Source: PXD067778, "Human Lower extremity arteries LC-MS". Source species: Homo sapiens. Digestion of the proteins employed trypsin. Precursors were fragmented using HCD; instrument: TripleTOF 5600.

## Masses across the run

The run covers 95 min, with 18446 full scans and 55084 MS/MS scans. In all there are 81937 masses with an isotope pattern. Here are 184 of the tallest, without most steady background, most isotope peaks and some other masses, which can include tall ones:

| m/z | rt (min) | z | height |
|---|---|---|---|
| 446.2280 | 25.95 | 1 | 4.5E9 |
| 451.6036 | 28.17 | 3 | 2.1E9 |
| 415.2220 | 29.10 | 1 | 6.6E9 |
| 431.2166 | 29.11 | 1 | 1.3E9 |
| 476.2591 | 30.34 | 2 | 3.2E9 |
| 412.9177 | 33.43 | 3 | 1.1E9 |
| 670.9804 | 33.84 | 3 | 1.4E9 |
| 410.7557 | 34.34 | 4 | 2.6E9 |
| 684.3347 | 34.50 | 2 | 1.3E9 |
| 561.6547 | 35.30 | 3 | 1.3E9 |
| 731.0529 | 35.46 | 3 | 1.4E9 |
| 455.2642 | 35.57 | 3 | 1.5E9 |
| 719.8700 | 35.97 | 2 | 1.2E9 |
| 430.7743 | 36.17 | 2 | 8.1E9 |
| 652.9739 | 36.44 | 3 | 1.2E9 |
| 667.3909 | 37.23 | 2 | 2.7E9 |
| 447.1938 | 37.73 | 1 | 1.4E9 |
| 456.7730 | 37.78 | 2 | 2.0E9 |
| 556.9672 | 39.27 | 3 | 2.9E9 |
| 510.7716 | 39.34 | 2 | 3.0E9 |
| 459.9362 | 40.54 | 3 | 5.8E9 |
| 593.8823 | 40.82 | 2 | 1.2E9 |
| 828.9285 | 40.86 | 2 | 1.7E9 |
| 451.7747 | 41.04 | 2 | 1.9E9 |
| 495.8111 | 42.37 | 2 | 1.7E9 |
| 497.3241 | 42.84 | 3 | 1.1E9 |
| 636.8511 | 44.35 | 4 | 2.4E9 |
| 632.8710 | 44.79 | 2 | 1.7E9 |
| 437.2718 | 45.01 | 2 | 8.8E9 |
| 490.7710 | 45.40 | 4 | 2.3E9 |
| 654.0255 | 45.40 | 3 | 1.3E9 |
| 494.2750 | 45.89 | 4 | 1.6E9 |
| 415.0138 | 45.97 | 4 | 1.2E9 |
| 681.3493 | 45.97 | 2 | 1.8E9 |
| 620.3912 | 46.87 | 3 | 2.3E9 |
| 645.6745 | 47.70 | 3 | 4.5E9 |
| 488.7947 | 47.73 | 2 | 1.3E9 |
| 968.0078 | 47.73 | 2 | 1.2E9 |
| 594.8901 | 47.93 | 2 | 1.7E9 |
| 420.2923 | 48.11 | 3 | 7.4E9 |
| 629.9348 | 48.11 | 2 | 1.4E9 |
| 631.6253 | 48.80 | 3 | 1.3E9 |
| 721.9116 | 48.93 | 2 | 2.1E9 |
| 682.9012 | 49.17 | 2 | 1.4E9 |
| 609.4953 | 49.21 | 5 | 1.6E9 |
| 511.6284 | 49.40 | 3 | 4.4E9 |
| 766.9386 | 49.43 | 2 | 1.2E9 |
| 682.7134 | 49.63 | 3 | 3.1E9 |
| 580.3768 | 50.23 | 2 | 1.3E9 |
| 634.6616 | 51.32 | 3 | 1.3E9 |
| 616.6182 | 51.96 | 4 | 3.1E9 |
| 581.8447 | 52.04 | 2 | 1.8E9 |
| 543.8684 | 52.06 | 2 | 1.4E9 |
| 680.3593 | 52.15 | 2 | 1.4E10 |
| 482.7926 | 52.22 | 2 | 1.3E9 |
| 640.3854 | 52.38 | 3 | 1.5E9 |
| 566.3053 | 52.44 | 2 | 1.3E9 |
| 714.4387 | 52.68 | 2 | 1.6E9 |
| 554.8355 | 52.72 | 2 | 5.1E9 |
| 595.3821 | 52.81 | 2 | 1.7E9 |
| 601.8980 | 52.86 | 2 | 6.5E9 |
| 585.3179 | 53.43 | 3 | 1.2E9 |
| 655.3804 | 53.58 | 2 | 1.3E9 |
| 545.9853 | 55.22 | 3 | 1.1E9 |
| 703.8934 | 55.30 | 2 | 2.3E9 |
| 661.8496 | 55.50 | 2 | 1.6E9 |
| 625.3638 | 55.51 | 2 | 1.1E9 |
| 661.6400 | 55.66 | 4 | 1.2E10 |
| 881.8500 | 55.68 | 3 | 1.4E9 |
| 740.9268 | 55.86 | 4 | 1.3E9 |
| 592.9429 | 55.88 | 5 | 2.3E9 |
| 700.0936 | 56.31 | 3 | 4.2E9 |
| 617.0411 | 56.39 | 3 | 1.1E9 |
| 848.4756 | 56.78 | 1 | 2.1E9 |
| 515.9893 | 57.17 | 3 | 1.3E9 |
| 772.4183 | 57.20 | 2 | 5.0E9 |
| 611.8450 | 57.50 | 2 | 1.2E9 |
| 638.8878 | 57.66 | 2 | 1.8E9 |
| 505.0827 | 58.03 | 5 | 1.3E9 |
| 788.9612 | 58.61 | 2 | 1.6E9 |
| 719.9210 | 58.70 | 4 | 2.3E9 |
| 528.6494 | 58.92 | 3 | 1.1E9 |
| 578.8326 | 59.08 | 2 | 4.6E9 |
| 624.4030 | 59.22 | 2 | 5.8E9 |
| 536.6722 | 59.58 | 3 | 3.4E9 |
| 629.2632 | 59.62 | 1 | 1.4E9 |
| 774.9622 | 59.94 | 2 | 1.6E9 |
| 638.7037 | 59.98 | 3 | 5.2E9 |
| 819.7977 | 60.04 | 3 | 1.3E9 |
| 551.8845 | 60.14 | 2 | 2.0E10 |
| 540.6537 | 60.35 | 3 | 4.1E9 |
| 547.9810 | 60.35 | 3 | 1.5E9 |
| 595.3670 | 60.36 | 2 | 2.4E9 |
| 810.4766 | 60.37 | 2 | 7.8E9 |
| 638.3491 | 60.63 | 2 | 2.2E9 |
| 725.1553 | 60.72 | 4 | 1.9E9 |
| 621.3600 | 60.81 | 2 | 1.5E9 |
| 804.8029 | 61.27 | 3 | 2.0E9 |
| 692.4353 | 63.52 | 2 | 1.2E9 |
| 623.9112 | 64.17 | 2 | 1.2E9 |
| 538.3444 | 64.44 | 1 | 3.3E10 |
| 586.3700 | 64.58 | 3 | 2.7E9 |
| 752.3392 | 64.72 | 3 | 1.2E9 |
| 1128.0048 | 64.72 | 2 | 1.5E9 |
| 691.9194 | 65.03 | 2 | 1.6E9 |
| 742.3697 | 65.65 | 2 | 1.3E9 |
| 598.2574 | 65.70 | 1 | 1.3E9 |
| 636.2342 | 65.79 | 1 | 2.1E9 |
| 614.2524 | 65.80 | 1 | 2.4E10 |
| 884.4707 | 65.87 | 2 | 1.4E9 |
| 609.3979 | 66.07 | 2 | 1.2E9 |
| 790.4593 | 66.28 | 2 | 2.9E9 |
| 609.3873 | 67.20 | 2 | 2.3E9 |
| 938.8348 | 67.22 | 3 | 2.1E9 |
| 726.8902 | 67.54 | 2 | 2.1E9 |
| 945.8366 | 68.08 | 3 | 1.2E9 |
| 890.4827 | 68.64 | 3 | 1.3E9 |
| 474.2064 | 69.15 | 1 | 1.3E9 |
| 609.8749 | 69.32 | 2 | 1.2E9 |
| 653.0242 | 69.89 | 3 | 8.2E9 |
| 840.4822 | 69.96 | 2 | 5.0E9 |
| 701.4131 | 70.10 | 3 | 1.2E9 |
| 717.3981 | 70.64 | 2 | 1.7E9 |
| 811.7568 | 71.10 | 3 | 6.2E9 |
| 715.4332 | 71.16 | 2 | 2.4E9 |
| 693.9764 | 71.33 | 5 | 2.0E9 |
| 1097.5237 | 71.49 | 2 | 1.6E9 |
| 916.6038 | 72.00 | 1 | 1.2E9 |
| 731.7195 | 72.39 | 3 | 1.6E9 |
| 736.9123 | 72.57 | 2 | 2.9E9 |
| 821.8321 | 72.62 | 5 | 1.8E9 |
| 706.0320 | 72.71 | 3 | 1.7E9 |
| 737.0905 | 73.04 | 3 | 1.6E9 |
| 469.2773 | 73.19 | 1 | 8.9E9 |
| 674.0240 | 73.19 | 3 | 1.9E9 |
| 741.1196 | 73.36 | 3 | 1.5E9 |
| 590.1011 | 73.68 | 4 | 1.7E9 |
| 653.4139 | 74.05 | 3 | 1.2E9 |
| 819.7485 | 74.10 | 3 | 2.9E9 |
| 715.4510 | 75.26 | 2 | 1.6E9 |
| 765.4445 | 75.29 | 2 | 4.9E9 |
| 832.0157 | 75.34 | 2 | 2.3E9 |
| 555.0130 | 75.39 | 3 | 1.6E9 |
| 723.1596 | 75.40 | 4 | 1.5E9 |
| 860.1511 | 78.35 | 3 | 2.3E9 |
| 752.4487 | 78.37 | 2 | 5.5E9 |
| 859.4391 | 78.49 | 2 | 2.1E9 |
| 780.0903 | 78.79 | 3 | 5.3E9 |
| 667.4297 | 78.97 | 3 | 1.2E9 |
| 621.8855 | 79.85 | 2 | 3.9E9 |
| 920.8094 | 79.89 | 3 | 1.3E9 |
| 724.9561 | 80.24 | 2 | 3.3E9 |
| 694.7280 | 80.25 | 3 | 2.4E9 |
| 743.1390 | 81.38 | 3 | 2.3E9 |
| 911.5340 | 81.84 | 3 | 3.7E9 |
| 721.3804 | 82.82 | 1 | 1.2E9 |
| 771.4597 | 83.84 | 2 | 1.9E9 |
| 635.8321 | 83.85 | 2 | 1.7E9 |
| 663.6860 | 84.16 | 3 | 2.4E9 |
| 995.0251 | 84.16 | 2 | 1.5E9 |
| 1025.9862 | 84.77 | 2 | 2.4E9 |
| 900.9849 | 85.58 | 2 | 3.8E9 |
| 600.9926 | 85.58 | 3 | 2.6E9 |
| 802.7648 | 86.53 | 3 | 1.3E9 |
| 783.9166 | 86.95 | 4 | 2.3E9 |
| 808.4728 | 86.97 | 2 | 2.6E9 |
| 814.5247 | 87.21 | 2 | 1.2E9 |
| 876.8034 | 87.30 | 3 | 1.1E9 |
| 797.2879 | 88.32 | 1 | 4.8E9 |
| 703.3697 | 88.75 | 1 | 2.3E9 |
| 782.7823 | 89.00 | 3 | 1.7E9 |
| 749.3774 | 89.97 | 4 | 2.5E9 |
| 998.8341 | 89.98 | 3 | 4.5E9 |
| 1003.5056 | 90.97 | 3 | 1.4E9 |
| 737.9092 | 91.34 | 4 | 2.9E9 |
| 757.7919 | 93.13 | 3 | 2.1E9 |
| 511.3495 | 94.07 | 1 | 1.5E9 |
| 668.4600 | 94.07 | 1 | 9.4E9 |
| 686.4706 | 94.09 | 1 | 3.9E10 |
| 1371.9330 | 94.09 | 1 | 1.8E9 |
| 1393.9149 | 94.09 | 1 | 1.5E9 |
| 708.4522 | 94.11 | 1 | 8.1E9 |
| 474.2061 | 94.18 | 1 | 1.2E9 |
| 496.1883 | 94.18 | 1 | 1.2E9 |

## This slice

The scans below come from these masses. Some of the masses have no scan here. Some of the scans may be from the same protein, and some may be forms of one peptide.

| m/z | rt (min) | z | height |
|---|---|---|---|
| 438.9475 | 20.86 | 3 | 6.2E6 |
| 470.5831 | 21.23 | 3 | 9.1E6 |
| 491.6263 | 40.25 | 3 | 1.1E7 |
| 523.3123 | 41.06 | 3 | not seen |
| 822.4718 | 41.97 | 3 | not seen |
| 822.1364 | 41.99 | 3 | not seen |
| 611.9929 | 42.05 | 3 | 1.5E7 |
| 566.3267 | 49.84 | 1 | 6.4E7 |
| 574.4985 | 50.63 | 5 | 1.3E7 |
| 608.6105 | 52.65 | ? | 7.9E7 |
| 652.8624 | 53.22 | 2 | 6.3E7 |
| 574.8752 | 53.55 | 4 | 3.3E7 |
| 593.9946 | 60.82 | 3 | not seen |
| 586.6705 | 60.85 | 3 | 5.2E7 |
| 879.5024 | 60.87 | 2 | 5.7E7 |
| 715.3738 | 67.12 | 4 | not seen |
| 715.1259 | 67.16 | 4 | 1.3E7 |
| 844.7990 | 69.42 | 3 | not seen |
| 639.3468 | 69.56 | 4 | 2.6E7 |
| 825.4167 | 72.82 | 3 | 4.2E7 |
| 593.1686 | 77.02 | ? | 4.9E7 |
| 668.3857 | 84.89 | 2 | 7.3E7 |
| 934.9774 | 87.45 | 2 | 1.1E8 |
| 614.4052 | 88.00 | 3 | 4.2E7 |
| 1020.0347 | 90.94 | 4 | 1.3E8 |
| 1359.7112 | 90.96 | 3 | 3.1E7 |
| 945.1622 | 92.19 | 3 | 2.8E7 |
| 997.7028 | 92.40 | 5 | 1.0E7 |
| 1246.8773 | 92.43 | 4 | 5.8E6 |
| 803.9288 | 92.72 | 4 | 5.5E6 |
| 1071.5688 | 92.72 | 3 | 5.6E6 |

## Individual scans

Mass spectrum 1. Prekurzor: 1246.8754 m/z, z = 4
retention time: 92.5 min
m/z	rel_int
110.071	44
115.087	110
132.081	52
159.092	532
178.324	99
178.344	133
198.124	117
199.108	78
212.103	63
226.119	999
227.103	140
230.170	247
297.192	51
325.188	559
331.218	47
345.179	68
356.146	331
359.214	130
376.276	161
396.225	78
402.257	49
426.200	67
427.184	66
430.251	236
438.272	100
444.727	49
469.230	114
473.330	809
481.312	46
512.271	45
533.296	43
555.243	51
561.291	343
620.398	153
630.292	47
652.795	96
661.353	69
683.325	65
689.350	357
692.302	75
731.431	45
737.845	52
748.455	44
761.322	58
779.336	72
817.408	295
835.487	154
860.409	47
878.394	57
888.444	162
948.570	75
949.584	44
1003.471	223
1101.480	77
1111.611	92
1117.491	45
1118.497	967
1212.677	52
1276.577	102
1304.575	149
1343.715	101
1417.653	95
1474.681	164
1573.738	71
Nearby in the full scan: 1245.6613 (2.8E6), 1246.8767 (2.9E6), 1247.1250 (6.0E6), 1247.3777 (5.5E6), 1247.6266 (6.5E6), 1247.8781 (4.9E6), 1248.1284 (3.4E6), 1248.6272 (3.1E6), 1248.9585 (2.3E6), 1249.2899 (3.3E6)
Matched peaks: 376.276 is y1 +K[TMT6plex], 473.330 is y2 +P, 620.398 is y3 +F, 748.455 is y4 +Q, 835.487 is y5 +S, 948.570 is y6 +L, 1212.677 is y8 +TY, 1343.715 is y9 +M, 359.214 is b1 +[TMT6plex]-E, 430.251 is b2 +A, 561.291 is b3 +M, 689.350 is b4 +Q, 817.408 is b5 +Q, 888.444 is b6 +A, 1003.471 is b7 +D, 1118.497 is b8 +D, 1304.575 is b9 +W, 1417.653 is b10 +L, 1474.681 is b11 +G, 1573.738 is b12 +V, 731.431 is y4-NH3, 1101.480 is b8-NH3, 331.218 is a1, 402.257 is a2, 533.296 is a3, 661.353 is a4, 1276.577 is a9, 198.124 is internal-PQ-CO, 199.108 is internal-PE-CO, 212.103 is internal-PN, 226.119 is internal-PQ, 227.103 is internal-PE, 325.188 is internal-VPQ, 356.146 is internal-PEE, 426.200 is internal-VDPN, 427.184 is internal-APEE, 438.272 is internal-PQVI, 469.230 is internal-PEEI, 555.243 is internal-PNVDE, 683.325 is internal-PEEIVD, 692.302 is internal-PNVDEH, 110.071 is imm H, 159.092 is imm W, 230.170 is intact tag
Assignment: [TMT6plex]-EAMQQADDWLGVPQVIAPEEIVDPNVDEHSVMTYLSQFPK[TMT6plex]
Certainty: 99%
Next best: none close

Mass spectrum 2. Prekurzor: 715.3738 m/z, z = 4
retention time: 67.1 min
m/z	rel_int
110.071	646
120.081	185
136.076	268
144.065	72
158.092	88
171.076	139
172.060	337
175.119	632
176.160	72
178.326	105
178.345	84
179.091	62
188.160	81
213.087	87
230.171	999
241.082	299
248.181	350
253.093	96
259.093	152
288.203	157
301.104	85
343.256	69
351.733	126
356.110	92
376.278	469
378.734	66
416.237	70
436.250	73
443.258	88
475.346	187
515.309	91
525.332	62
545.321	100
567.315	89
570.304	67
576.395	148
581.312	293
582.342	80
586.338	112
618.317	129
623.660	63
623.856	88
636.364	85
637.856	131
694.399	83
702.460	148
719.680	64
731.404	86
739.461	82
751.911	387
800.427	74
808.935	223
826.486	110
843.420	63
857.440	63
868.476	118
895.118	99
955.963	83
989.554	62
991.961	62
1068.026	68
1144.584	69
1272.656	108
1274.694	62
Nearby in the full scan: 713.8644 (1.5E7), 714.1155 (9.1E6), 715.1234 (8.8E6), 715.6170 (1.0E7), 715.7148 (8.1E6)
Matched peaks: 376.278 is y1 +K[TMT6plex], 475.346 is y2 +V, 576.395 is y3 +T, 739.461 is y4 +Y, 826.486 is y5 +S, 989.554 is y6 +Y, 416.237 is b2 +[TMT6plex]-GE, 515.309 is b3 +V, 443.258 is b6++ +VRD, 581.312 is b8++ +FE, 1274.694 is b9 +I, 637.856 is b9++, 694.399 is b10++ +I, 751.911 is b11++ +D, 808.935 is b12++ +N, 623.660 is b14+++ +HD, 868.476 is b6-NH3, 1144.584 is b8-NH3, 800.427 is b12-NH3++, 110.071 is imm H, 120.081 is imm F, 136.076 is imm Y, 230.171 is intact tag
Assignment: [TMT6plex]-GEVVRDFEIIDNHDYSYTVK[TMT6plex] with an M+1 precursor
Certainty: 95%
Next best: none close

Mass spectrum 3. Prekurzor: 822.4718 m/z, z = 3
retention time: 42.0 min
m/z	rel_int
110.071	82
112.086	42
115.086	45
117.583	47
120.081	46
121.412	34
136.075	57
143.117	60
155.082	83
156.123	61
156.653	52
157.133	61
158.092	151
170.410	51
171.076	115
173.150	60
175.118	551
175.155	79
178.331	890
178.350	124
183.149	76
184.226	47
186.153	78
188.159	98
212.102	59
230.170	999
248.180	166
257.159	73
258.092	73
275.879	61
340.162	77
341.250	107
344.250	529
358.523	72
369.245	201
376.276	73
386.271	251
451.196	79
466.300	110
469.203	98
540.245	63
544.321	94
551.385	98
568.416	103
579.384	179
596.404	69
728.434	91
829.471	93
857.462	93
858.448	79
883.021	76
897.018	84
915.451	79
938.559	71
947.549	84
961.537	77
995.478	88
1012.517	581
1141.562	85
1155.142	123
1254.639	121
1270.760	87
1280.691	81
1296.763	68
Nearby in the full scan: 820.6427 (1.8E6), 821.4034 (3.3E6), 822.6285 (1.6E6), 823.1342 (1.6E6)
Matched peaks: 175.118 is y1 +R, 544.321 is y5, 858.448 is y9, 915.451 is y10 +G, 1012.517 is y11 +P, 1141.562 is y12 +E, 1254.639 is y13 +L, 386.271 is b1 +[TMT6plex]-R, 596.404 is b3 +PI, 158.092 is y1-NH3, 257.159 is y2-NH3, 995.478 is y11-NH3, 466.300 is b2-NH3, 579.384 is b3-NH3, 568.416 is a3, 212.102 is internal-PGG, 340.162 is internal-PGGGA, 469.203 is internal-PGGGAE, 728.434 is internal-IPC[Carbamidomethyl]K[TMT6plex], 112.086 is imm R-NH3, 230.170 is intact tag
Assignment: [TMT6plex]-RPIPC[Carbamidomethyl]K[TMT6plex]LEPGGGAEAQAVR with an M+1 precursor
Certainty: 99%
Next best: none close

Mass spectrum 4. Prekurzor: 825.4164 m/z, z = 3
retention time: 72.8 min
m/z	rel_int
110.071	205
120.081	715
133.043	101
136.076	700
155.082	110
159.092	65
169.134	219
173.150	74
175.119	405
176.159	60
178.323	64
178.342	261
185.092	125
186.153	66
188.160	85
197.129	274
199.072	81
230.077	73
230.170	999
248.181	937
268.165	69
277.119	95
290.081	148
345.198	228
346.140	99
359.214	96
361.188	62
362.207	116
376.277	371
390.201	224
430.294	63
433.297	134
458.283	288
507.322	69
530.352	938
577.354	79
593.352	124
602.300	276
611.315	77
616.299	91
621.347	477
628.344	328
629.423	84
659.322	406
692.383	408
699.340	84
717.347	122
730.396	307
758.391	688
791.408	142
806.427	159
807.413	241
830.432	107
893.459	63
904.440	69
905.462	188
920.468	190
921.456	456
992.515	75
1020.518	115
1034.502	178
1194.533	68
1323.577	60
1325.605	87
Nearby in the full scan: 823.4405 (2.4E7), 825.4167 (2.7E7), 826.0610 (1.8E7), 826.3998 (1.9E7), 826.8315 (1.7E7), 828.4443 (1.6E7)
Matched peaks: 376.277 is y1 +K[TMT6plex], 433.297 is y2 +G, 530.352 is y3 +P, 629.423 is y4 +V, 359.214 is b1 +[TMT6plex]-E, 602.300 is b4 +AGD, 659.322 is b5 +G, 758.391 is b6 +V, 905.462 is b7 +F, 1034.502 is b8 +E, 1194.533 is b9 +C[Carbamidomethyl], 1323.577 is b10 +E, 730.396 is a6, 230.077 is internal-GDG, 120.081 is imm F, 133.043 is imm C(cam), 136.076 is imm Y, 230.170 is intact tag
Assignment: [TMT6plex]-EAGDGVFEC[Carbamidomethyl]EYYPVVPGK[TMT6plex]
Certainty: 99%
Next best: none close

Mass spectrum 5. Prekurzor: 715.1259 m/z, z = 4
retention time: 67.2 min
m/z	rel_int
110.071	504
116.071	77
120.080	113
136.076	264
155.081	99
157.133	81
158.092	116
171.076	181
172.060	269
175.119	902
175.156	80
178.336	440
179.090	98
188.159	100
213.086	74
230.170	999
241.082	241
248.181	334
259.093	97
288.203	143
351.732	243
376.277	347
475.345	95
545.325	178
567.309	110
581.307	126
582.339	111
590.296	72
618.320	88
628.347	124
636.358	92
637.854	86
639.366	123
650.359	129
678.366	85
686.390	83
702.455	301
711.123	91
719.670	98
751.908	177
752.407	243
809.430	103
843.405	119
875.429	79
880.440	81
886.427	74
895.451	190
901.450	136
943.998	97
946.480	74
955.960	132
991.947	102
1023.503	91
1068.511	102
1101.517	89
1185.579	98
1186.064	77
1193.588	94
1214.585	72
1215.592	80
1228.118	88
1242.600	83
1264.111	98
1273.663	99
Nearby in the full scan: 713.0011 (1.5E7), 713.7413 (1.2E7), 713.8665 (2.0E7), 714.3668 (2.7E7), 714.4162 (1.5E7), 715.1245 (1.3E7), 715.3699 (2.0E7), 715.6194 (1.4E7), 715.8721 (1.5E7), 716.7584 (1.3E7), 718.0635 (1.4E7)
Matched peaks: 376.277 is y1 +K[TMT6plex], 475.345 is y2 +V, 581.307 is b8++, 637.854 is b9++ +I, 751.908 is b11++ +ID, 110.071 is imm H, 120.080 is imm F, 136.076 is imm Y, 230.170 is intact tag, 752.407 is b11++ isotope
Assignment: [TMT6plex]-GEVVRDFEIIDNHDYSYTVK[TMT6plex]
Certainty: 90%
Next best: none close

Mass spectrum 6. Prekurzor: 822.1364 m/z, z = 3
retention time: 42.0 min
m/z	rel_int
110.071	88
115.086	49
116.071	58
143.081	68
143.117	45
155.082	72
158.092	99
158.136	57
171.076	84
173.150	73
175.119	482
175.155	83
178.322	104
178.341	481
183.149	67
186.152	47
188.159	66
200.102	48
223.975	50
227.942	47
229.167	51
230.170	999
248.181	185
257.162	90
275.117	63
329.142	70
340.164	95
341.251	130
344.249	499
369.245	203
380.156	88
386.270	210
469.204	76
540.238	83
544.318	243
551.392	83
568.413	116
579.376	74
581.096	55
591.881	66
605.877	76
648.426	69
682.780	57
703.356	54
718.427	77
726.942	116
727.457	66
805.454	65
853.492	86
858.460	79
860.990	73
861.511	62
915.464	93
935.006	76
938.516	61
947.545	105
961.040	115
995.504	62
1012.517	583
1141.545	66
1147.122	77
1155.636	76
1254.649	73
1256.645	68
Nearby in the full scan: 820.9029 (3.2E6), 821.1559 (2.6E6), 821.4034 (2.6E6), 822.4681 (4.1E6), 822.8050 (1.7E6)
Matched peaks: 175.119 is y1 +R, 544.318 is y5, 915.464 is y10, 1012.517 is y11 +P, 1254.649 is y13 +LE, 386.270 is b1 +[TMT6plex]-R, 853.492 is b5, 605.877 is b6++ +K[TMT6plex], 726.942 is b8++ +LE, 961.040 is b14++, 158.092 is y1-NH3, 257.162 is y2-NH3, 579.376 is b3-NH3, 718.427 is b8-NH3++, 568.413 is a3, 329.142 is internal-EAQ, 340.164 is internal-PGGGA, 469.204 is internal-PGGGAE, 230.170 is intact tag
Assignment: [TMT6plex]-RPIPC[Carbamidomethyl]K[TMT6plex]LEPGGGAEAQAVR
Certainty: 99%
Next best: none close

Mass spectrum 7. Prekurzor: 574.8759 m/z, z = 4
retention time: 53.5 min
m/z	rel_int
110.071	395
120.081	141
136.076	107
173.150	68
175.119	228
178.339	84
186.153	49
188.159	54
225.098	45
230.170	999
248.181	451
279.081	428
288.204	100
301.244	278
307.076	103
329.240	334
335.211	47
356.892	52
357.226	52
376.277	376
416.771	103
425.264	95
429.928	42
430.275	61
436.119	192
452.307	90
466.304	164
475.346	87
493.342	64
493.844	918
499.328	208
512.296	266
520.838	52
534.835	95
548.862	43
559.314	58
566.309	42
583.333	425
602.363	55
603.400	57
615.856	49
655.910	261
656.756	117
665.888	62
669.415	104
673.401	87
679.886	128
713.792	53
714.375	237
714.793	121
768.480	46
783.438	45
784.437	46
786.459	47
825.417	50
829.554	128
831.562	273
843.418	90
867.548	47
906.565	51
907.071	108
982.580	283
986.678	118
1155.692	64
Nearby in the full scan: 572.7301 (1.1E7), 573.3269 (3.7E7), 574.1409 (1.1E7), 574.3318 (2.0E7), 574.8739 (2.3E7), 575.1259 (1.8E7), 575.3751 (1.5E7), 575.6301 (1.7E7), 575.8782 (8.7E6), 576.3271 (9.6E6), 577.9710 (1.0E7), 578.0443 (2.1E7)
Matched peaks: 376.277 is y1 +K[TMT6plex], 475.346 is y2 +V, 986.678 is y5 +PGK[TMT6plex], 493.844 is y5++, 656.756 is y12+++, 329.240 is b1 +[TMT6plex]-V, 499.328 is b5++, 548.862 is b6++ +V, 655.910 is b8++ +VD, 301.244 is a1, 669.415 is internal-PVK[TMT6plex]D, 768.480 is internal-PVK[TMT6plex]DV, 867.548 is internal-PVK[TMT6plex]DVV, 230.170 is intact tag
Assignment: [TMT6plex]-VPVK[TMT6plex]DVVDPGK[TMT6plex]VK[TMT6plex]
Certainty: 99%
Next best: none close

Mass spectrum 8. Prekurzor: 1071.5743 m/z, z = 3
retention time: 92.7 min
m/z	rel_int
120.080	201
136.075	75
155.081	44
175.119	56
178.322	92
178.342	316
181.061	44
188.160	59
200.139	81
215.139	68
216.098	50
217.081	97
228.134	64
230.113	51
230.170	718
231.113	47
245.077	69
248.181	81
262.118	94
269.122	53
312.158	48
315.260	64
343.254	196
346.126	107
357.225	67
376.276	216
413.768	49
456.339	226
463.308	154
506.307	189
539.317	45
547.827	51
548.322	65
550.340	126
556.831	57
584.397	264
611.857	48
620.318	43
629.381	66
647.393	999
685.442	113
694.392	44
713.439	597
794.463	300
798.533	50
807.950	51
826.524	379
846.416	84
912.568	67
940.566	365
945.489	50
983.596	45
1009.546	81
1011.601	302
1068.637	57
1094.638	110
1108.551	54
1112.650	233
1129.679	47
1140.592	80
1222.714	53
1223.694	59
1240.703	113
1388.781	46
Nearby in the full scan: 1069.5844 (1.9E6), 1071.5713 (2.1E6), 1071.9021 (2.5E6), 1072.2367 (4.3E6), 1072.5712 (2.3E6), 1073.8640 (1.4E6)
Matched peaks: 376.276 is y1 +K[TMT6plex], 463.308 is y2 +S, 550.340 is y3 +S, 647.393 is y4 +P, 794.463 is y5 +F, 1009.546 is y7 +SQ, 1140.592 is y8 +M, 343.254 is b1 +[TMT6plex]-L, 456.339 is b2 +L, 584.397 is b3 +Q, 713.439 is b4 +E, 826.524 is b5 +L, 940.566 is b6 +N, 1011.601 is b7 +A, 1112.650 is b8 +T, 1240.703 is b9 +Q, 629.381 is y4-H2O, 1094.638 is b8-H2O, 1223.694 is b9-NH3, 315.260 is a1, 685.442 is a4, 798.533 is a5, 912.568 is a6, 200.139 is internal-LN-CO, 215.139 is internal-IT, 216.098 is internal-SQ, 217.081 is internal-TD, 228.134 is internal-LN, 230.113 is internal-TQ, 245.077 is internal-DE, 262.118 is internal-FN, 346.126 is internal-TDE, 120.080 is imm F, 230.170 is intact tag
Assignment: [TMT6plex]-LLQELNATQFNITDEIMSQFPSSK[TMT6plex]
Certainty: 99%
Next best: none close

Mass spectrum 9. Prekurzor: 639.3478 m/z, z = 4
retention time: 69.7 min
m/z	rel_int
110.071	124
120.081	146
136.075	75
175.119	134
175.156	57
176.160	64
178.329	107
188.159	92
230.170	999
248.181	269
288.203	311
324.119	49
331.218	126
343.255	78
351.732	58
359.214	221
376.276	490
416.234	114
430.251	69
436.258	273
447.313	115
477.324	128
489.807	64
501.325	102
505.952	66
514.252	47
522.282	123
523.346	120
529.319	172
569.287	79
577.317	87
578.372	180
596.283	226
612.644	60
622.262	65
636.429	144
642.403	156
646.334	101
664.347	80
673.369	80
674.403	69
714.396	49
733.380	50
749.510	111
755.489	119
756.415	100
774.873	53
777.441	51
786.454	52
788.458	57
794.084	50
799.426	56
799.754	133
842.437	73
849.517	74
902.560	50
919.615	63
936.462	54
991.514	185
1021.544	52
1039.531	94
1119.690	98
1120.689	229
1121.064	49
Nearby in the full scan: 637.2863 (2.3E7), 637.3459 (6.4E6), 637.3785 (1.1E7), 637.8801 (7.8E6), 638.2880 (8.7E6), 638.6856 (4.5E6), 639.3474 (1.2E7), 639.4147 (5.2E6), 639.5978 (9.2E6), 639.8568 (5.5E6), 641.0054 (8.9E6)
Matched peaks: none
Assignment: no peptide assigned

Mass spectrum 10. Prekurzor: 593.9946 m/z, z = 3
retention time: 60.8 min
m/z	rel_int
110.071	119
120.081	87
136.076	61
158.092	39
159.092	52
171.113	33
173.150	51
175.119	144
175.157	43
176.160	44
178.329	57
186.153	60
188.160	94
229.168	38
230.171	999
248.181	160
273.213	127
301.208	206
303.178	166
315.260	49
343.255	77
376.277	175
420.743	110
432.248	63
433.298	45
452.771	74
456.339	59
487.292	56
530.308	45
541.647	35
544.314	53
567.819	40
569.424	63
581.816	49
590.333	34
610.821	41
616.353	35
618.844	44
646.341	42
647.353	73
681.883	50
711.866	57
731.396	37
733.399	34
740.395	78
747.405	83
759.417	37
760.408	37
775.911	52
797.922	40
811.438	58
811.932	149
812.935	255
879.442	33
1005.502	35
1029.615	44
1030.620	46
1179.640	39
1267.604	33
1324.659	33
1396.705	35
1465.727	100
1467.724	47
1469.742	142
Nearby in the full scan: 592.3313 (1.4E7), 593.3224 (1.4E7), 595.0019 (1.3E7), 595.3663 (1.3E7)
Matched peaks: none
Assignment: no confident match

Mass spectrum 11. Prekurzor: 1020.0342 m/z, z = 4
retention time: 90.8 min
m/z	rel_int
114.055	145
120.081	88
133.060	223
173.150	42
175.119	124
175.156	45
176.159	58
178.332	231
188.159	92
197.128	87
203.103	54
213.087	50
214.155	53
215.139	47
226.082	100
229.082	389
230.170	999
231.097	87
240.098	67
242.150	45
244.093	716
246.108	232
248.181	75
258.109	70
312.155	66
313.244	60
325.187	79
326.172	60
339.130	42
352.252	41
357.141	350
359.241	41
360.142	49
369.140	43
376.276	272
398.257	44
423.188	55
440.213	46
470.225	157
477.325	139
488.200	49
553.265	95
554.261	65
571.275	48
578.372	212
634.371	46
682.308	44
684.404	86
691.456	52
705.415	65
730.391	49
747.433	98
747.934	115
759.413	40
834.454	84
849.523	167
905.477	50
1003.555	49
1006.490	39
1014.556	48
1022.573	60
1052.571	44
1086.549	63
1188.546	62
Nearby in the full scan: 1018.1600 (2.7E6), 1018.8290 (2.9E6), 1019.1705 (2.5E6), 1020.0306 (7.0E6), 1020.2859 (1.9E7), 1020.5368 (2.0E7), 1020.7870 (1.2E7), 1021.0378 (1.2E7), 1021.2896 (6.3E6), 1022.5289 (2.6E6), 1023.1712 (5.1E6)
Matched peaks: 376.276 is y1 +K[TMT6plex], 477.325 is y2 +T, 578.372 is y3 +T, 691.456 is y4 +I, 849.523 is y6 +GT, 747.433 is y10++, 114.055 is b1 +[Acetyl]-A, 229.082 is b2 +D, 357.141 is b3 +Q, 470.225 is b4 +L, 571.275 is b5 +T, 1003.555 is y8-H2O, 339.130 is b3-H2O, 553.265 is b5-H2O, 682.308 is b6-H2O, 360.142 is internal-TEE, 488.200 is internal-TEEQ, 705.415 is internal-AEFK[TMT6plex], 120.081 is imm F, 230.170 is intact tag, 747.934 is y10++ isotope
Assignment: [Acetyl]-ADQLTEEQIAEFK[TMT6plex]EAFSLFDK[TMT6plex]DGDGTITTK[TMT6plex]
Certainty: 90%
Next best: none close

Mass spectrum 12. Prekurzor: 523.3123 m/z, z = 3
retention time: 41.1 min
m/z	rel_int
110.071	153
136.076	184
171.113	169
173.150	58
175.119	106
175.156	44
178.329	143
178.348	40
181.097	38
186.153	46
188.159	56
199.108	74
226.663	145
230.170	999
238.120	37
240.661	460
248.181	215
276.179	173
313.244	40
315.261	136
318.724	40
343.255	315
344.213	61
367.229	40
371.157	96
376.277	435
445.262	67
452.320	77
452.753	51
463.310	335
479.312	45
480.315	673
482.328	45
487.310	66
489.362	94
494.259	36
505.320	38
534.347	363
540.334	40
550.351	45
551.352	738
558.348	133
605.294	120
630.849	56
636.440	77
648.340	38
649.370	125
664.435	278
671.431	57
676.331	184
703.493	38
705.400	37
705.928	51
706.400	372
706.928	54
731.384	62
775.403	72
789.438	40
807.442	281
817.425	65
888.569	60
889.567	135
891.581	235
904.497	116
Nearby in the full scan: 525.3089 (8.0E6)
Matched peaks: 376.277 is y1 +K[TMT6plex], 463.310 is y2 +S, 534.347 is y3 +A, 649.370 is y4 +D, 706.400 is y5 +G, 807.442 is y6 +T, 904.497 is y7 +P, 452.753 is y7++, 343.255 is b1 +[TMT6plex]-I, 480.315 is b2 +H, 240.661 is b2++, 551.352 is b3 +A, 276.179 is b3++, 664.435 is b4 +L, 789.438 is y6-H2O, 315.261 is a1, 452.320 is a2, 636.440 is a4, 171.113 is internal-PT-CO, 181.097 is internal-PT-H2O, 199.108 is internal-PT, 371.157 is internal-PTGD, 110.071 is imm H, 230.170 is intact tag
Assignment: [TMT6plex]-IHALPTGDASK[TMT6plex]
Certainty: 99%
Next best: none close

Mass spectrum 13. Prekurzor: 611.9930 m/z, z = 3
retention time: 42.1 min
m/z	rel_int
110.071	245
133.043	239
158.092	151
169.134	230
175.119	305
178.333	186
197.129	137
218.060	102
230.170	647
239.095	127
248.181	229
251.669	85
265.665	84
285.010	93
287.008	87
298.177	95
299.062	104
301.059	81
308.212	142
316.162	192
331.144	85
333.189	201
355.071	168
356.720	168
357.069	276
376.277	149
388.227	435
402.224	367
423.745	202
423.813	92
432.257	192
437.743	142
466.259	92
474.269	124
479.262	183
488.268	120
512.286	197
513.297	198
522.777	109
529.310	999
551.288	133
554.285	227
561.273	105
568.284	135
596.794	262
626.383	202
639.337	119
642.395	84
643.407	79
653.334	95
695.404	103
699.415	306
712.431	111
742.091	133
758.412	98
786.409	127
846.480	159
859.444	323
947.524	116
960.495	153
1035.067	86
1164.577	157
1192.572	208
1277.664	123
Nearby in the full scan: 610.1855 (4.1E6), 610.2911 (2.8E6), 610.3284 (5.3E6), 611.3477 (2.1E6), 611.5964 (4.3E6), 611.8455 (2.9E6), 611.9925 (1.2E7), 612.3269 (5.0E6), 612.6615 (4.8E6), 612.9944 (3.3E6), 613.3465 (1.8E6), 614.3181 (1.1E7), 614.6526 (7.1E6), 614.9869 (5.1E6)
Matched peaks: 175.119 is y1 +R, 333.189 is y3 +TG, 432.257 is y4 +V, 529.310 is y5 +P, 642.395 is y6 +L, 699.415 is y7 +G, 859.444 is y8 +C[Carbamidomethyl], 960.495 is y9 +T, 265.665 is b3++ +[TMT6plex]-RGS, 643.407 is b4 +L, 402.224 is b5++ +C[Carbamidomethyl], 437.743 is b6++ +A, 488.268 is b7++ +T, 568.284 is b8++ +C[Carbamidomethyl], 1192.572 is b9 +G, 596.794 is b9++, 653.334 is b10++ +L, 158.092 is y1-NH3, 316.162 is y3-NH3, 512.286 is y5-NH3, 513.297 is b3-NH3, 626.383 is b4-NH3, 786.409 is b5-NH3, 479.262 is b7-H2O++, 1164.577 is a9, 169.134 is internal-PV-CO, 197.129 is internal-PV, 218.060 is internal-C[Carbamidomethyl]G, 298.177 is internal-PVT, 331.144 is internal-C[Carbamidomethyl]GL, 133.043 is imm C(cam), 230.170 is intact tag
Assignment: [TMT6plex]-RGSLC[Carbamidomethyl]ATC[Carbamidomethyl]GLPVTGR
Certainty: 99%
Next best: none close

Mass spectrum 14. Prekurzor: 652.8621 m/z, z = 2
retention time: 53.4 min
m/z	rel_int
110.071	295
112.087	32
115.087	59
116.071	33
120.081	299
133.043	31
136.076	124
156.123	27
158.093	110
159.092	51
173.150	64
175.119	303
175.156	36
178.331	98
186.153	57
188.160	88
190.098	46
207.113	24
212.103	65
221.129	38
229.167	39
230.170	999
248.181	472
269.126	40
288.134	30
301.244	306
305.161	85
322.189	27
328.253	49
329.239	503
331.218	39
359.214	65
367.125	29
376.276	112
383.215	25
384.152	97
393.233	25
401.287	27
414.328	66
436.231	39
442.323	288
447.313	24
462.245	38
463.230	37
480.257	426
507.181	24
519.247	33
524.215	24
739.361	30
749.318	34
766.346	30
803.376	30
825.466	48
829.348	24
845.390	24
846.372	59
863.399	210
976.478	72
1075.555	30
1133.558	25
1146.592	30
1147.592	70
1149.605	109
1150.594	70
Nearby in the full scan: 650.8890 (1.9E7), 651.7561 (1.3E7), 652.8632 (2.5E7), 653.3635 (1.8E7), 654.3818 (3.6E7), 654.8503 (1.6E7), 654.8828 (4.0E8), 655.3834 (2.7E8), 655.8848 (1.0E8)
Matched peaks: 175.119 is y1 +R, 322.189 is y2 +F, 480.257 is y4 +GT, 766.346 is y7 +NGD, 863.399 is y8 +P, 976.478 is y9 +I, 329.239 is b1 +[TMT6plex]-V, 442.323 is b2 +I, 825.466 is b6, 158.093 is y1-NH3, 305.161 is y2-NH3, 462.245 is y4-H2O, 463.230 is y4-NH3, 749.318 is y7-NH3, 845.390 is y8-H2O, 846.372 is y8-NH3, 301.244 is a1, 414.328 is a2, 212.103 is internal-PN, 269.126 is internal-PNG, 384.152 is internal-PNGD, 112.087 is imm R-NH3, 120.081 is imm F, 230.170 is intact tag
Assignment: [TMT6plex]-VIPNGDGTFR
Certainty: 99%
Next best: none close

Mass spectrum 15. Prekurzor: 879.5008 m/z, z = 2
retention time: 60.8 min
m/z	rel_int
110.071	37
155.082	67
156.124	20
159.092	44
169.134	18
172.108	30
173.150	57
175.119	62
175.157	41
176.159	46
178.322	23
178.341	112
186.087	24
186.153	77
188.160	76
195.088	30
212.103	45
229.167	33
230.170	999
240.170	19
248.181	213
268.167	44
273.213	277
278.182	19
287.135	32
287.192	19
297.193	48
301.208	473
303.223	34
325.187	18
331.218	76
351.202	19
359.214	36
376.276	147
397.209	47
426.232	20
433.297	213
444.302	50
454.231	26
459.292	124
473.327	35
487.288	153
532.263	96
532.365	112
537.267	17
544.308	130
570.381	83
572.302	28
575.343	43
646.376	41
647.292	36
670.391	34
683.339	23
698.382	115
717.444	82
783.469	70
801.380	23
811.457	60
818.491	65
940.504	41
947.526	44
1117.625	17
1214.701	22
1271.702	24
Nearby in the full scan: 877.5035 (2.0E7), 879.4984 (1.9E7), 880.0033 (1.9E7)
Matched peaks: 376.276 is y1 +K[TMT6plex], 433.297 is y2 +G, 532.365 is y3 +V, 717.444 is y5 +GQ, 818.491 is y6 +T, 947.526 is y7 +E, 1117.625 is y9 +GL, 1214.701 is y10 +P, 1271.702 is y11 +G, 301.208 is b1 +[TMT6plex]-A, 487.288 is b2 +W, 544.308 is b3 +G, 698.382 is b5 +PG, 811.457 is b6 +L, 940.504 is b7 +E, 273.213 is a1, 459.292 is a2, 670.391 is a5, 783.469 is a6, 155.082 is internal-GP, 186.087 is internal-GQ, 212.103 is internal-GPG, 268.167 is internal-PGL, 287.135 is internal-TGQ, 325.187 is internal-GPGL, 397.209 is internal-PGLE, 159.092 is imm W, 230.170 is intact tag
Assignment: [TMT6plex]-AWGPGLETGQVGK[TMT6plex]
Certainty: 99%
Next best: none close

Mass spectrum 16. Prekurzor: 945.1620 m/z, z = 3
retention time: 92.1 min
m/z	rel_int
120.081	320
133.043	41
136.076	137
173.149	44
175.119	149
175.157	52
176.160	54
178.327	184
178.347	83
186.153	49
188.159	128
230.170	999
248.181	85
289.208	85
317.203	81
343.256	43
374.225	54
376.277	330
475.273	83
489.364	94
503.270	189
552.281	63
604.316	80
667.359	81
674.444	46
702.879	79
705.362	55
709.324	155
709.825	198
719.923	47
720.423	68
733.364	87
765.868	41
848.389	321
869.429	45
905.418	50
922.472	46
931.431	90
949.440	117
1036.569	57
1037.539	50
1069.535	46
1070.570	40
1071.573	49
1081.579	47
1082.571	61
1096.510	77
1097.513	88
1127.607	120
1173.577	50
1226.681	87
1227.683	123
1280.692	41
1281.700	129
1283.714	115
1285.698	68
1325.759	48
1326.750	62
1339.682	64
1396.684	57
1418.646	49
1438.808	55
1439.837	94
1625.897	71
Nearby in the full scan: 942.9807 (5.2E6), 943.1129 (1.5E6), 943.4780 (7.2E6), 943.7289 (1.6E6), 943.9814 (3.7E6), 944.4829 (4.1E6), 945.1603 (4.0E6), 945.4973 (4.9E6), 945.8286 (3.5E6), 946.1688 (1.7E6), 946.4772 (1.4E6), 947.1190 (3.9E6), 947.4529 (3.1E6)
Matched peaks: none
Assignment: no peptide assigned

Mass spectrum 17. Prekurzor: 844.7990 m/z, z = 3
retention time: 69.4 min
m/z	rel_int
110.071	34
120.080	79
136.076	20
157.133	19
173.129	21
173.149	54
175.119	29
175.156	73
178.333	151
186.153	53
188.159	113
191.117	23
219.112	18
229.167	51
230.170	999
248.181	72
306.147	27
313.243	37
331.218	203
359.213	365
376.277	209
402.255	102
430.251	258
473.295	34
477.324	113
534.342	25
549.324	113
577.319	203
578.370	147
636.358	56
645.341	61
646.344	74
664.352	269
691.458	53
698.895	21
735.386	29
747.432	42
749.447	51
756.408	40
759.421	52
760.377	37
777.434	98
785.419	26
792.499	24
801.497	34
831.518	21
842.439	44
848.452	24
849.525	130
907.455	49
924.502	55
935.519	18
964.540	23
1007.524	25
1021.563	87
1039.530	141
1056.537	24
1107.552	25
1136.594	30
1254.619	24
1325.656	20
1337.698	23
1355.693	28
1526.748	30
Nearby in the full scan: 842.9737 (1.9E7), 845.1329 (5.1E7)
Against scan 11, the neutral mass is about 1544.73 Da lighter. Shared peaks include that scan's y1, y2, y3, y4, y6 and y10++.
Matched peaks: 376.277 is y1 +K[TMT6plex], 477.324 is y2 +T, 578.370 is y3 +T, 691.458 is y4 +I, 792.499 is y5 +T, 849.525 is y6 +G, 964.540 is y7 +D, 1021.563 is y8 +G, 1136.594 is y9 +D, 747.432 is y10++ +K[TMT6plex], 359.213 is b1 +[TMT6plex]-E, 430.251 is b2 +A, 577.319 is b3 +F, 664.352 is b4 +S, 777.434 is b5 +L, 924.502 is b6 +F, 1039.530 is b7 +D, 698.895 is b8++ +K[TMT6plex], 756.408 is b9++ +D, 842.439 is b11++ +GD, 831.518 is y6-H2O, 646.344 is b4-H2O, 759.421 is b5-H2O, 331.218 is a1, 402.255 is a2, 549.324 is a3, 636.358 is a4, 191.117 is internal-AF-CO, 219.112 is internal-AF, 306.147 is internal-AFS, 473.295 is internal-DK[TMT6plex], 645.341 is internal-DK[TMT6plex]DG, 735.386 is internal-FDK[TMT6plex]D, 120.080 is imm F, 230.170 is intact tag
Assignment: [TMT6plex]-EAFSLFDK[TMT6plex]DGDGTITTK[TMT6plex]
Certainty: 99%
Next best: none close

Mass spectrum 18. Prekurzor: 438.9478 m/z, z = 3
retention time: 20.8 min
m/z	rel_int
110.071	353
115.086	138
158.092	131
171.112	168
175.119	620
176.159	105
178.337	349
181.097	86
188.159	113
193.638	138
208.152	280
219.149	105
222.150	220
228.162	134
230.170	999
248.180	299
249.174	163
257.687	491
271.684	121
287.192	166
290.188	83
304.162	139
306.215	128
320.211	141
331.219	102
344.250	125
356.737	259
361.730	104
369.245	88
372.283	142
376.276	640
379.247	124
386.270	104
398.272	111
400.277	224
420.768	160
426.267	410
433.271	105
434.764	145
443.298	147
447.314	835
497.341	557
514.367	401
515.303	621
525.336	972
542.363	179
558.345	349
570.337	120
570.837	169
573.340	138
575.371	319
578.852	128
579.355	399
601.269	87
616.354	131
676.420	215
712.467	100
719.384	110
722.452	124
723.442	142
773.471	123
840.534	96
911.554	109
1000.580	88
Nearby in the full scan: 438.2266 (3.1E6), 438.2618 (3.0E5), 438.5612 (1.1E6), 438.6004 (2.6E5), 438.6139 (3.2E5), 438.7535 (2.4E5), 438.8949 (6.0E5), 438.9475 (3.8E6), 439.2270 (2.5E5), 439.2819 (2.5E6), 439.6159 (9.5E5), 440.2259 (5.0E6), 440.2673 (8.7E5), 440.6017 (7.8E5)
Matched peaks: 376.276 is y1 +K[TMT6plex], 447.314 is y2 +A, 575.371 is y3 +Q, 676.420 is y4 +T, 773.471 is y5 +P, 386.270 is b1 +[TMT6plex]-R, 193.638 is b1++, 443.298 is b2 +G, 222.150 is b2++, 542.363 is b3 +V, 271.684 is b3++, 320.211 is b4++ +P, 434.764 is b6++ +TQ, 558.345 is y3-NH3, 911.554 is y7-H2O, 426.267 is b2-NH3, 525.336 is b3-NH3, 722.452 is b5-H2O, 723.442 is b5-NH3, 361.730 is b5-H2O++, 514.367 is a3, 433.271 is precursor-NH3+++, 230.170 is intact tag
Assignment: [TMT6plex]-RGVPTQAK[TMT6plex]
Certainty: 99%
Next best: none close

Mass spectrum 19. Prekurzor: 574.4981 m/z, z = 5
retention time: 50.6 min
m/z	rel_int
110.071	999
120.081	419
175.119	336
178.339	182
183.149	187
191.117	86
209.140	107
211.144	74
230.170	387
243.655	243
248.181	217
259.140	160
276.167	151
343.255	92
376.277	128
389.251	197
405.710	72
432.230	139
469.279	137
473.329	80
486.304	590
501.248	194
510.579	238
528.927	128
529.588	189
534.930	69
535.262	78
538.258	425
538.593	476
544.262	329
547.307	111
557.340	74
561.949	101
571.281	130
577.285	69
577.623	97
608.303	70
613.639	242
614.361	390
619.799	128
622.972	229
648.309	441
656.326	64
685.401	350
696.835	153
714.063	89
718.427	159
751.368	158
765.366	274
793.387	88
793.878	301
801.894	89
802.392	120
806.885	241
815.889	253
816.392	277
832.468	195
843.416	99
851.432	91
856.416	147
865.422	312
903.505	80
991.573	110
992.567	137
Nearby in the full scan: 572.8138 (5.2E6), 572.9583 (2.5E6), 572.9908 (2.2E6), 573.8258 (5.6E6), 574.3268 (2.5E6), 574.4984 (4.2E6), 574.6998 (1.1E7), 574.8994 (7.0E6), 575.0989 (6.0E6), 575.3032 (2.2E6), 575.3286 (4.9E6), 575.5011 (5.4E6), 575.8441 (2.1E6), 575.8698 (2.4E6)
Matched peaks: 175.119 is y1 +R, 276.167 is y2 +T, 389.251 is y3 +I, 486.304 is y4 +P, 243.655 is y4++, 557.340 is y5 +A, 614.361 is y6 +G, 685.401 is y7 +A, 832.468 is y8 +F, 903.505 is y9 +A, 405.710 is b4++, 619.799 is b8++, 648.309 is b9++ +G, 696.835 is b10++ +P, 765.366 is b11++ +H, 510.579 is b11+++, 815.889 is b12++ +T, 544.262 is b12+++, 865.422 is b13++ +V, 577.285 is b13+++, 622.972 is b14+++ +H, 259.140 is y2-NH3, 469.279 is y4-NH3, 793.387 is b4-NH3, 806.885 is b12-H2O++, 856.416 is b13-H2O++, 183.149 is internal-PI-CO, 211.144 is internal-PI, 110.071 is imm H, 120.081 is imm F, 230.170 is intact tag, 577.623 is b13+++ isotope, 816.392 is b12++ isotope
Assignment: [TMT6plex]-C[Carbamidomethyl]TYRPAMEGPHTVHVAFAGAPITR
Certainty: 99%
Next best: none close

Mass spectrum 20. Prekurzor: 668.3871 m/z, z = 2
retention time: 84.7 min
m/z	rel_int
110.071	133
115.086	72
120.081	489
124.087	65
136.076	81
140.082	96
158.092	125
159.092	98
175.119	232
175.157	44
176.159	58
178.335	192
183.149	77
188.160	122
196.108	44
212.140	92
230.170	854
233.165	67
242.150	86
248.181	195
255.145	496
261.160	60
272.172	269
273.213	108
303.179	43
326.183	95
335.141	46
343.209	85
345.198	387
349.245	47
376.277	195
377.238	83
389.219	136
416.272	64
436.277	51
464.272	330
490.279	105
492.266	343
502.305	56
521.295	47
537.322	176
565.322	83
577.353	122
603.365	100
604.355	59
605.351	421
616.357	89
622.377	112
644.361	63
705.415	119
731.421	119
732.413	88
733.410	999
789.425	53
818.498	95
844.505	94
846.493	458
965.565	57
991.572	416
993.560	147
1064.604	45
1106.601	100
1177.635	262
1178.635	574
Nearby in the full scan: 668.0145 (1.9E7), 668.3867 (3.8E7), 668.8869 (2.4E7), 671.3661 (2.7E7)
Matched peaks: 175.119 is y1 +R, 272.172 is y2 +P, 343.209 is y3 +A, 490.279 is y4 +F, 603.365 is y5 +L, 731.421 is y6 +Q, 844.505 is y7 +L, 991.572 is y8 +F, 345.198 is b1 +[TMT6plex]-D, 492.266 is b2 +F, 605.351 is b3 +L, 733.410 is b4 +Q, 846.493 is b5 +L, 993.560 is b6 +F, 1064.604 is b7 +A, 158.092 is y1-NH3, 255.145 is y2-NH3, 326.183 is y3-NH3, 464.272 is a2, 577.353 is a3, 705.415 is a4, 818.498 is a5, 965.565 is a6, 233.165 is internal-FL-CO, 242.150 is internal-LQ, 261.160 is internal-FL, 389.219 is internal-FLQ, 502.305 is internal-FLQL, 120.081 is imm F, 230.170 is intact tag
Assignment: [TMT6plex]-DFLQLFAPR
Certainty: 99%
Next best: none close

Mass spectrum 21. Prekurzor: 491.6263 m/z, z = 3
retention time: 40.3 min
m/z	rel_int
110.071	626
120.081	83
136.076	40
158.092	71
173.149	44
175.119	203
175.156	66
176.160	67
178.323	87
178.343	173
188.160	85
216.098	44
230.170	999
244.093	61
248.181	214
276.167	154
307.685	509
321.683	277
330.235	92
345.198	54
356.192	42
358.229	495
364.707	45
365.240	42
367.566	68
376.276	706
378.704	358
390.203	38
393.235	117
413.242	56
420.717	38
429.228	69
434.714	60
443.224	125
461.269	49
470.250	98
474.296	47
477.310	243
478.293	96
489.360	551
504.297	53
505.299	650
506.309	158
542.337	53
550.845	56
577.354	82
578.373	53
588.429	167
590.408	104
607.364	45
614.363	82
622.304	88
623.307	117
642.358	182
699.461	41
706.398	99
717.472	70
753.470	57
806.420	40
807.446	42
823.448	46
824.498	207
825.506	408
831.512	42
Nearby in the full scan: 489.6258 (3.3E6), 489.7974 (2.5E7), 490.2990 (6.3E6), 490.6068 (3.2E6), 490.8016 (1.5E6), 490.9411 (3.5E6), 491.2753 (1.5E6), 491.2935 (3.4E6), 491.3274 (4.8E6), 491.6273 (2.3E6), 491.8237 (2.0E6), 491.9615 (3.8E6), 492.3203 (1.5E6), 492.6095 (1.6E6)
Matched peaks: 376.276 is y1 +K[TMT6plex], 489.360 is y2 +L, 588.429 is y3 +V, 717.472 is y4 +E, 831.512 is y5 +N, 358.229 is b1 +[TMT6plex]-Q, 505.299 is b2 +F, 642.358 is b3 +H, 321.683 is b3++, 378.704 is b4++ +N, 443.224 is b5++ +E, 699.461 is y4-H2O, 434.714 is b5-NH3++, 330.235 is a1, 614.363 is a3, 216.098 is internal-NE-CO, 244.093 is internal-NE, 110.071 is imm H, 120.081 is imm F, 230.170 is intact tag
Assignment: [TMT6plex]-QFHNEVLK[TMT6plex]
Certainty: 99%
Next best: none close

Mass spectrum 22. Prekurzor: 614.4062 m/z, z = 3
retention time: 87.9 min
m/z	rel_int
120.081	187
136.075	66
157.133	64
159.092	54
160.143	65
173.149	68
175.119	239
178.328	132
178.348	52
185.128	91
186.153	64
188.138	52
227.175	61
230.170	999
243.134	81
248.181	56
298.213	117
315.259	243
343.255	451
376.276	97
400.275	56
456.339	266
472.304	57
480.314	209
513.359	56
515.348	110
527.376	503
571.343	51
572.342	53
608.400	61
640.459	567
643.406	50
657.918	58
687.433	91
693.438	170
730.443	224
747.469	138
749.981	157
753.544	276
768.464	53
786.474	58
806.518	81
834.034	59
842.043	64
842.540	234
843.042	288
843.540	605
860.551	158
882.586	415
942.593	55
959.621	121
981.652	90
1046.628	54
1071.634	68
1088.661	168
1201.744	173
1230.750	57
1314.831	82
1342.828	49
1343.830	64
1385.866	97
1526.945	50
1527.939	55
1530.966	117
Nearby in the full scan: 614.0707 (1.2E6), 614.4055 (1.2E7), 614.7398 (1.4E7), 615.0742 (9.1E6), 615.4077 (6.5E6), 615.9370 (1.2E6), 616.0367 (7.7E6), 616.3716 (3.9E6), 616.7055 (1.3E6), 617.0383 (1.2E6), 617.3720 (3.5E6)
Matched peaks: 175.119 is y1 +R, 747.469 is y4 +SQK[TMT6plex], 860.551 is y5 +L, 959.621 is y6 +V, 480.314 is y6++, 1088.661 is y7 +E, 1201.744 is y8 +L, 1314.831 is y9 +L, 657.918 is y9++, 1385.866 is y10 +A, 693.438 is y10++, 749.981 is y11++ +I, 343.255 is b1 +[TMT6plex]-L, 456.339 is b2 +I, 527.376 is b3 +A, 640.459 is b4 +L, 753.544 is b5 +L, 882.586 is b6 +E, 981.652 is b7 +V, 515.348 is y2-NH3, 643.406 is y3-NH3, 730.443 is y4-NH3, 842.540 is y5-H2O, 942.593 is y6-NH3, 1071.634 is y7-NH3, 315.259 is a1, 608.400 is precursor-H2O+++, 157.133 is internal-IA-CO, 185.128 is internal-IA, 227.175 is internal-LL, 243.134 is internal-LE, 298.213 is internal-IAL, 230.170 is intact tag
Assignment: [TMT6plex]-LIALLEVLSQK[TMT6plex]R
Certainty: 99%
Next best: none close

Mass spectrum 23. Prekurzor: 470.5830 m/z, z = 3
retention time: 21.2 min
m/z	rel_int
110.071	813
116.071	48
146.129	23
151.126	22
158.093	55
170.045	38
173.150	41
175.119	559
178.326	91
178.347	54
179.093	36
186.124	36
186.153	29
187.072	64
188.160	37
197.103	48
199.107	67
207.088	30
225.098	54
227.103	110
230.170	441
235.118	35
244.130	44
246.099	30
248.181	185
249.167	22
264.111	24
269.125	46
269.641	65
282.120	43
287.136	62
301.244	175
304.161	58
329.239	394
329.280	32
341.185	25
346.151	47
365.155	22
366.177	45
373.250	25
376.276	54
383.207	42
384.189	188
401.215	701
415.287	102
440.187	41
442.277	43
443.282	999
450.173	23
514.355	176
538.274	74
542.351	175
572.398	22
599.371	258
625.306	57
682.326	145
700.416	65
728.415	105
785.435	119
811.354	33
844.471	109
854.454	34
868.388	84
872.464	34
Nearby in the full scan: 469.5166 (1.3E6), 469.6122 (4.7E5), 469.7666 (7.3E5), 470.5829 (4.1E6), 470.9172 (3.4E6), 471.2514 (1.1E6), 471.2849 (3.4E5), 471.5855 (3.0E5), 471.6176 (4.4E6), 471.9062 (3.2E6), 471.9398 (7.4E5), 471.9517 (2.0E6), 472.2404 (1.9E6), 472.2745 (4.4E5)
Matched peaks: 175.119 is y1 +R, 304.161 is y2 +E, 401.215 is y3 +P, 538.274 is y4 +H, 269.641 is y4++, 625.306 is y5 +S, 682.326 is y6 +G, 868.388 is y8 +GE, 329.239 is b1 +[TMT6plex]-V, 443.282 is b2 +N, 542.351 is b3 +V, 599.371 is b4 +G, 728.415 is b5 +E, 785.435 is b6 +G, 872.464 is b7 +S, 158.093 is y1-NH3, 287.136 is y2-NH3, 383.207 is y3-H2O, 384.189 is y3-NH3, 854.454 is b7-H2O, 301.244 is a1, 415.287 is a2, 514.355 is a3, 700.416 is a5, 844.471 is a7, 187.072 is internal-GE, 197.103 is internal-SH-CO, 199.107 is internal-PE-CO, 207.088 is internal-SH-H2O, 225.098 is internal-SH, 227.103 is internal-PE, 235.118 is internal-HP, 264.111 is internal-GSH-H2O, 282.120 is internal-GSH, 110.071 is imm H, 230.170 is intact tag
Assignment: [TMT6plex]-VNVGEGSHPER
Certainty: 99%
Next best: none close

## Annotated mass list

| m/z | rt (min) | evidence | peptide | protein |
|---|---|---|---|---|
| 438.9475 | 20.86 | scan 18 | [TMT6plex]-RGVPTQAK[TMT6plex] | TGFB1I1 |
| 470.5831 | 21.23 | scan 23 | [TMT6plex]-VNVGEGSHPER | FLNC |
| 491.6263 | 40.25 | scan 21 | [TMT6plex]-QFHNEVLK[TMT6plex] | GLIPR2 |
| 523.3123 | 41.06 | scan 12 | [TMT6plex]-IHALPTGDASK[TMT6plex] | FLNC |
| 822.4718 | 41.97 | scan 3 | [TMT6plex]-RPIPC[Carbamidomethyl]K[TMT6plex]LEPGGGAEAQAVR with an M+1 precursor | FLNC |
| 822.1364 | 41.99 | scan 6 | [TMT6plex]-RPIPC[Carbamidomethyl]K[TMT6plex]LEPGGGAEAQAVR | FLNC |
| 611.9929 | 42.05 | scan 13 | [TMT6plex]-RGSLC[Carbamidomethyl]ATC[Carbamidomethyl]GLPVTGR | TGFB1I1 |
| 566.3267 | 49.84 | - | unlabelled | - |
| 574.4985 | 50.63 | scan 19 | [TMT6plex]-C[Carbamidomethyl]TYRPAMEGPHTVHVAFAGAPITR | FLNC |
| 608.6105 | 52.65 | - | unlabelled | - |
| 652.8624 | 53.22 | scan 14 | [TMT6plex]-VIPNGDGTFR | FLNC |
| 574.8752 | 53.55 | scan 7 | [TMT6plex]-VPVK[TMT6plex]DVVDPGK[TMT6plex]VK[TMT6plex] | FLNC |
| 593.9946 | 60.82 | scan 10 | unlabelled | - |
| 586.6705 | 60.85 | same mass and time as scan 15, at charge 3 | [TMT6plex]-AWGPGLETGQVGK[TMT6plex] | FLNC |
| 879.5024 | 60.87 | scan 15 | [TMT6plex]-AWGPGLETGQVGK[TMT6plex] | FLNC |
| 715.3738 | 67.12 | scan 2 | [TMT6plex]-GEVVRDFEIIDNHDYSYTVK[TMT6plex] with an M+1 precursor | FLNC |
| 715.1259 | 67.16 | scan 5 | [TMT6plex]-GEVVRDFEIIDNHDYSYTVK[TMT6plex] | FLNC |
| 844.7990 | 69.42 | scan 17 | [TMT6plex]-EAFSLFDK[TMT6plex]DGDGTITTK[TMT6plex] | CALM1 |
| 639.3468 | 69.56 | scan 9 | unlabelled | - |
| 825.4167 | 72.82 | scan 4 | [TMT6plex]-EAGDGVFEC[Carbamidomethyl]EYYPVVPGK[TMT6plex] | FLNC |
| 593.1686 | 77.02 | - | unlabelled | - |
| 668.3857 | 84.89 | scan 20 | [TMT6plex]-DFLQLFAPR | TGFB1I1 |
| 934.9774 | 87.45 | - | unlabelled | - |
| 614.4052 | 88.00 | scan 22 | [TMT6plex]-LIALLEVLSQK[TMT6plex]R | FLNC (or a close relative) |
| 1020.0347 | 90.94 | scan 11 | [Acetyl]-ADQLTEEQIAEFK[TMT6plex]EAFSLFDK[TMT6plex]DGDGTITTK[TMT6plex] | CALM1 |
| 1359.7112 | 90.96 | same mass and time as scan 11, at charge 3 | [Acetyl]-ADQLTEEQIAEFK[TMT6plex]EAFSLFDK[TMT6plex]DGDGTITTK[TMT6plex] | CALM1 |
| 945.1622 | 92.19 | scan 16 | unlabelled | - |
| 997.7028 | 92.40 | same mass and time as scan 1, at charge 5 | [TMT6plex]-EAMQQADDWLGVPQVIAPEEIVDPNVDEHSVMTYLSQFPK[TMT6plex] | FLNC |
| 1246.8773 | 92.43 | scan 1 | [TMT6plex]-EAMQQADDWLGVPQVIAPEEIVDPNVDEHSVMTYLSQFPK[TMT6plex] | FLNC |
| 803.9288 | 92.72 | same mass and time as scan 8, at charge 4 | [TMT6plex]-LLQELNATQFNITDEIMSQFPSSK[TMT6plex] | TGFB1I1 |
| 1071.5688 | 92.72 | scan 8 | [TMT6plex]-LLQELNATQFNITDEIMSQFPSSK[TMT6plex] | TGFB1I1 |

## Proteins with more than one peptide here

- Scans 1, 2, 3, 4, 5, 6, 7, 12, 14, 15, 19, 22 and 23: 11 peptides of Filamin-C (FLNC, Q14315). These scans cover residues 70-81, 220-259, 438-461, 527-544, 576-588, 718-727, 756-766, 912-931, 1009-1027, 1435-1447 and 1628-1638 of its 2725 residues. 1 of the peptides could also come from a close relative.
- Scans 8, 13, 18 and 20: 4 peptides of Transforming growth factor beta-1-induced transcript 1 protein (TGFB1I1, O43294). These scans cover residues 96-119, 218-225, 337-345 and 401-415 of its 461 residues.
- Scans 11 and 17: 2 peptides of Calmodulin-1 (CALM1, P0DP23). These scans cover residues 2-31 of its 149 residues.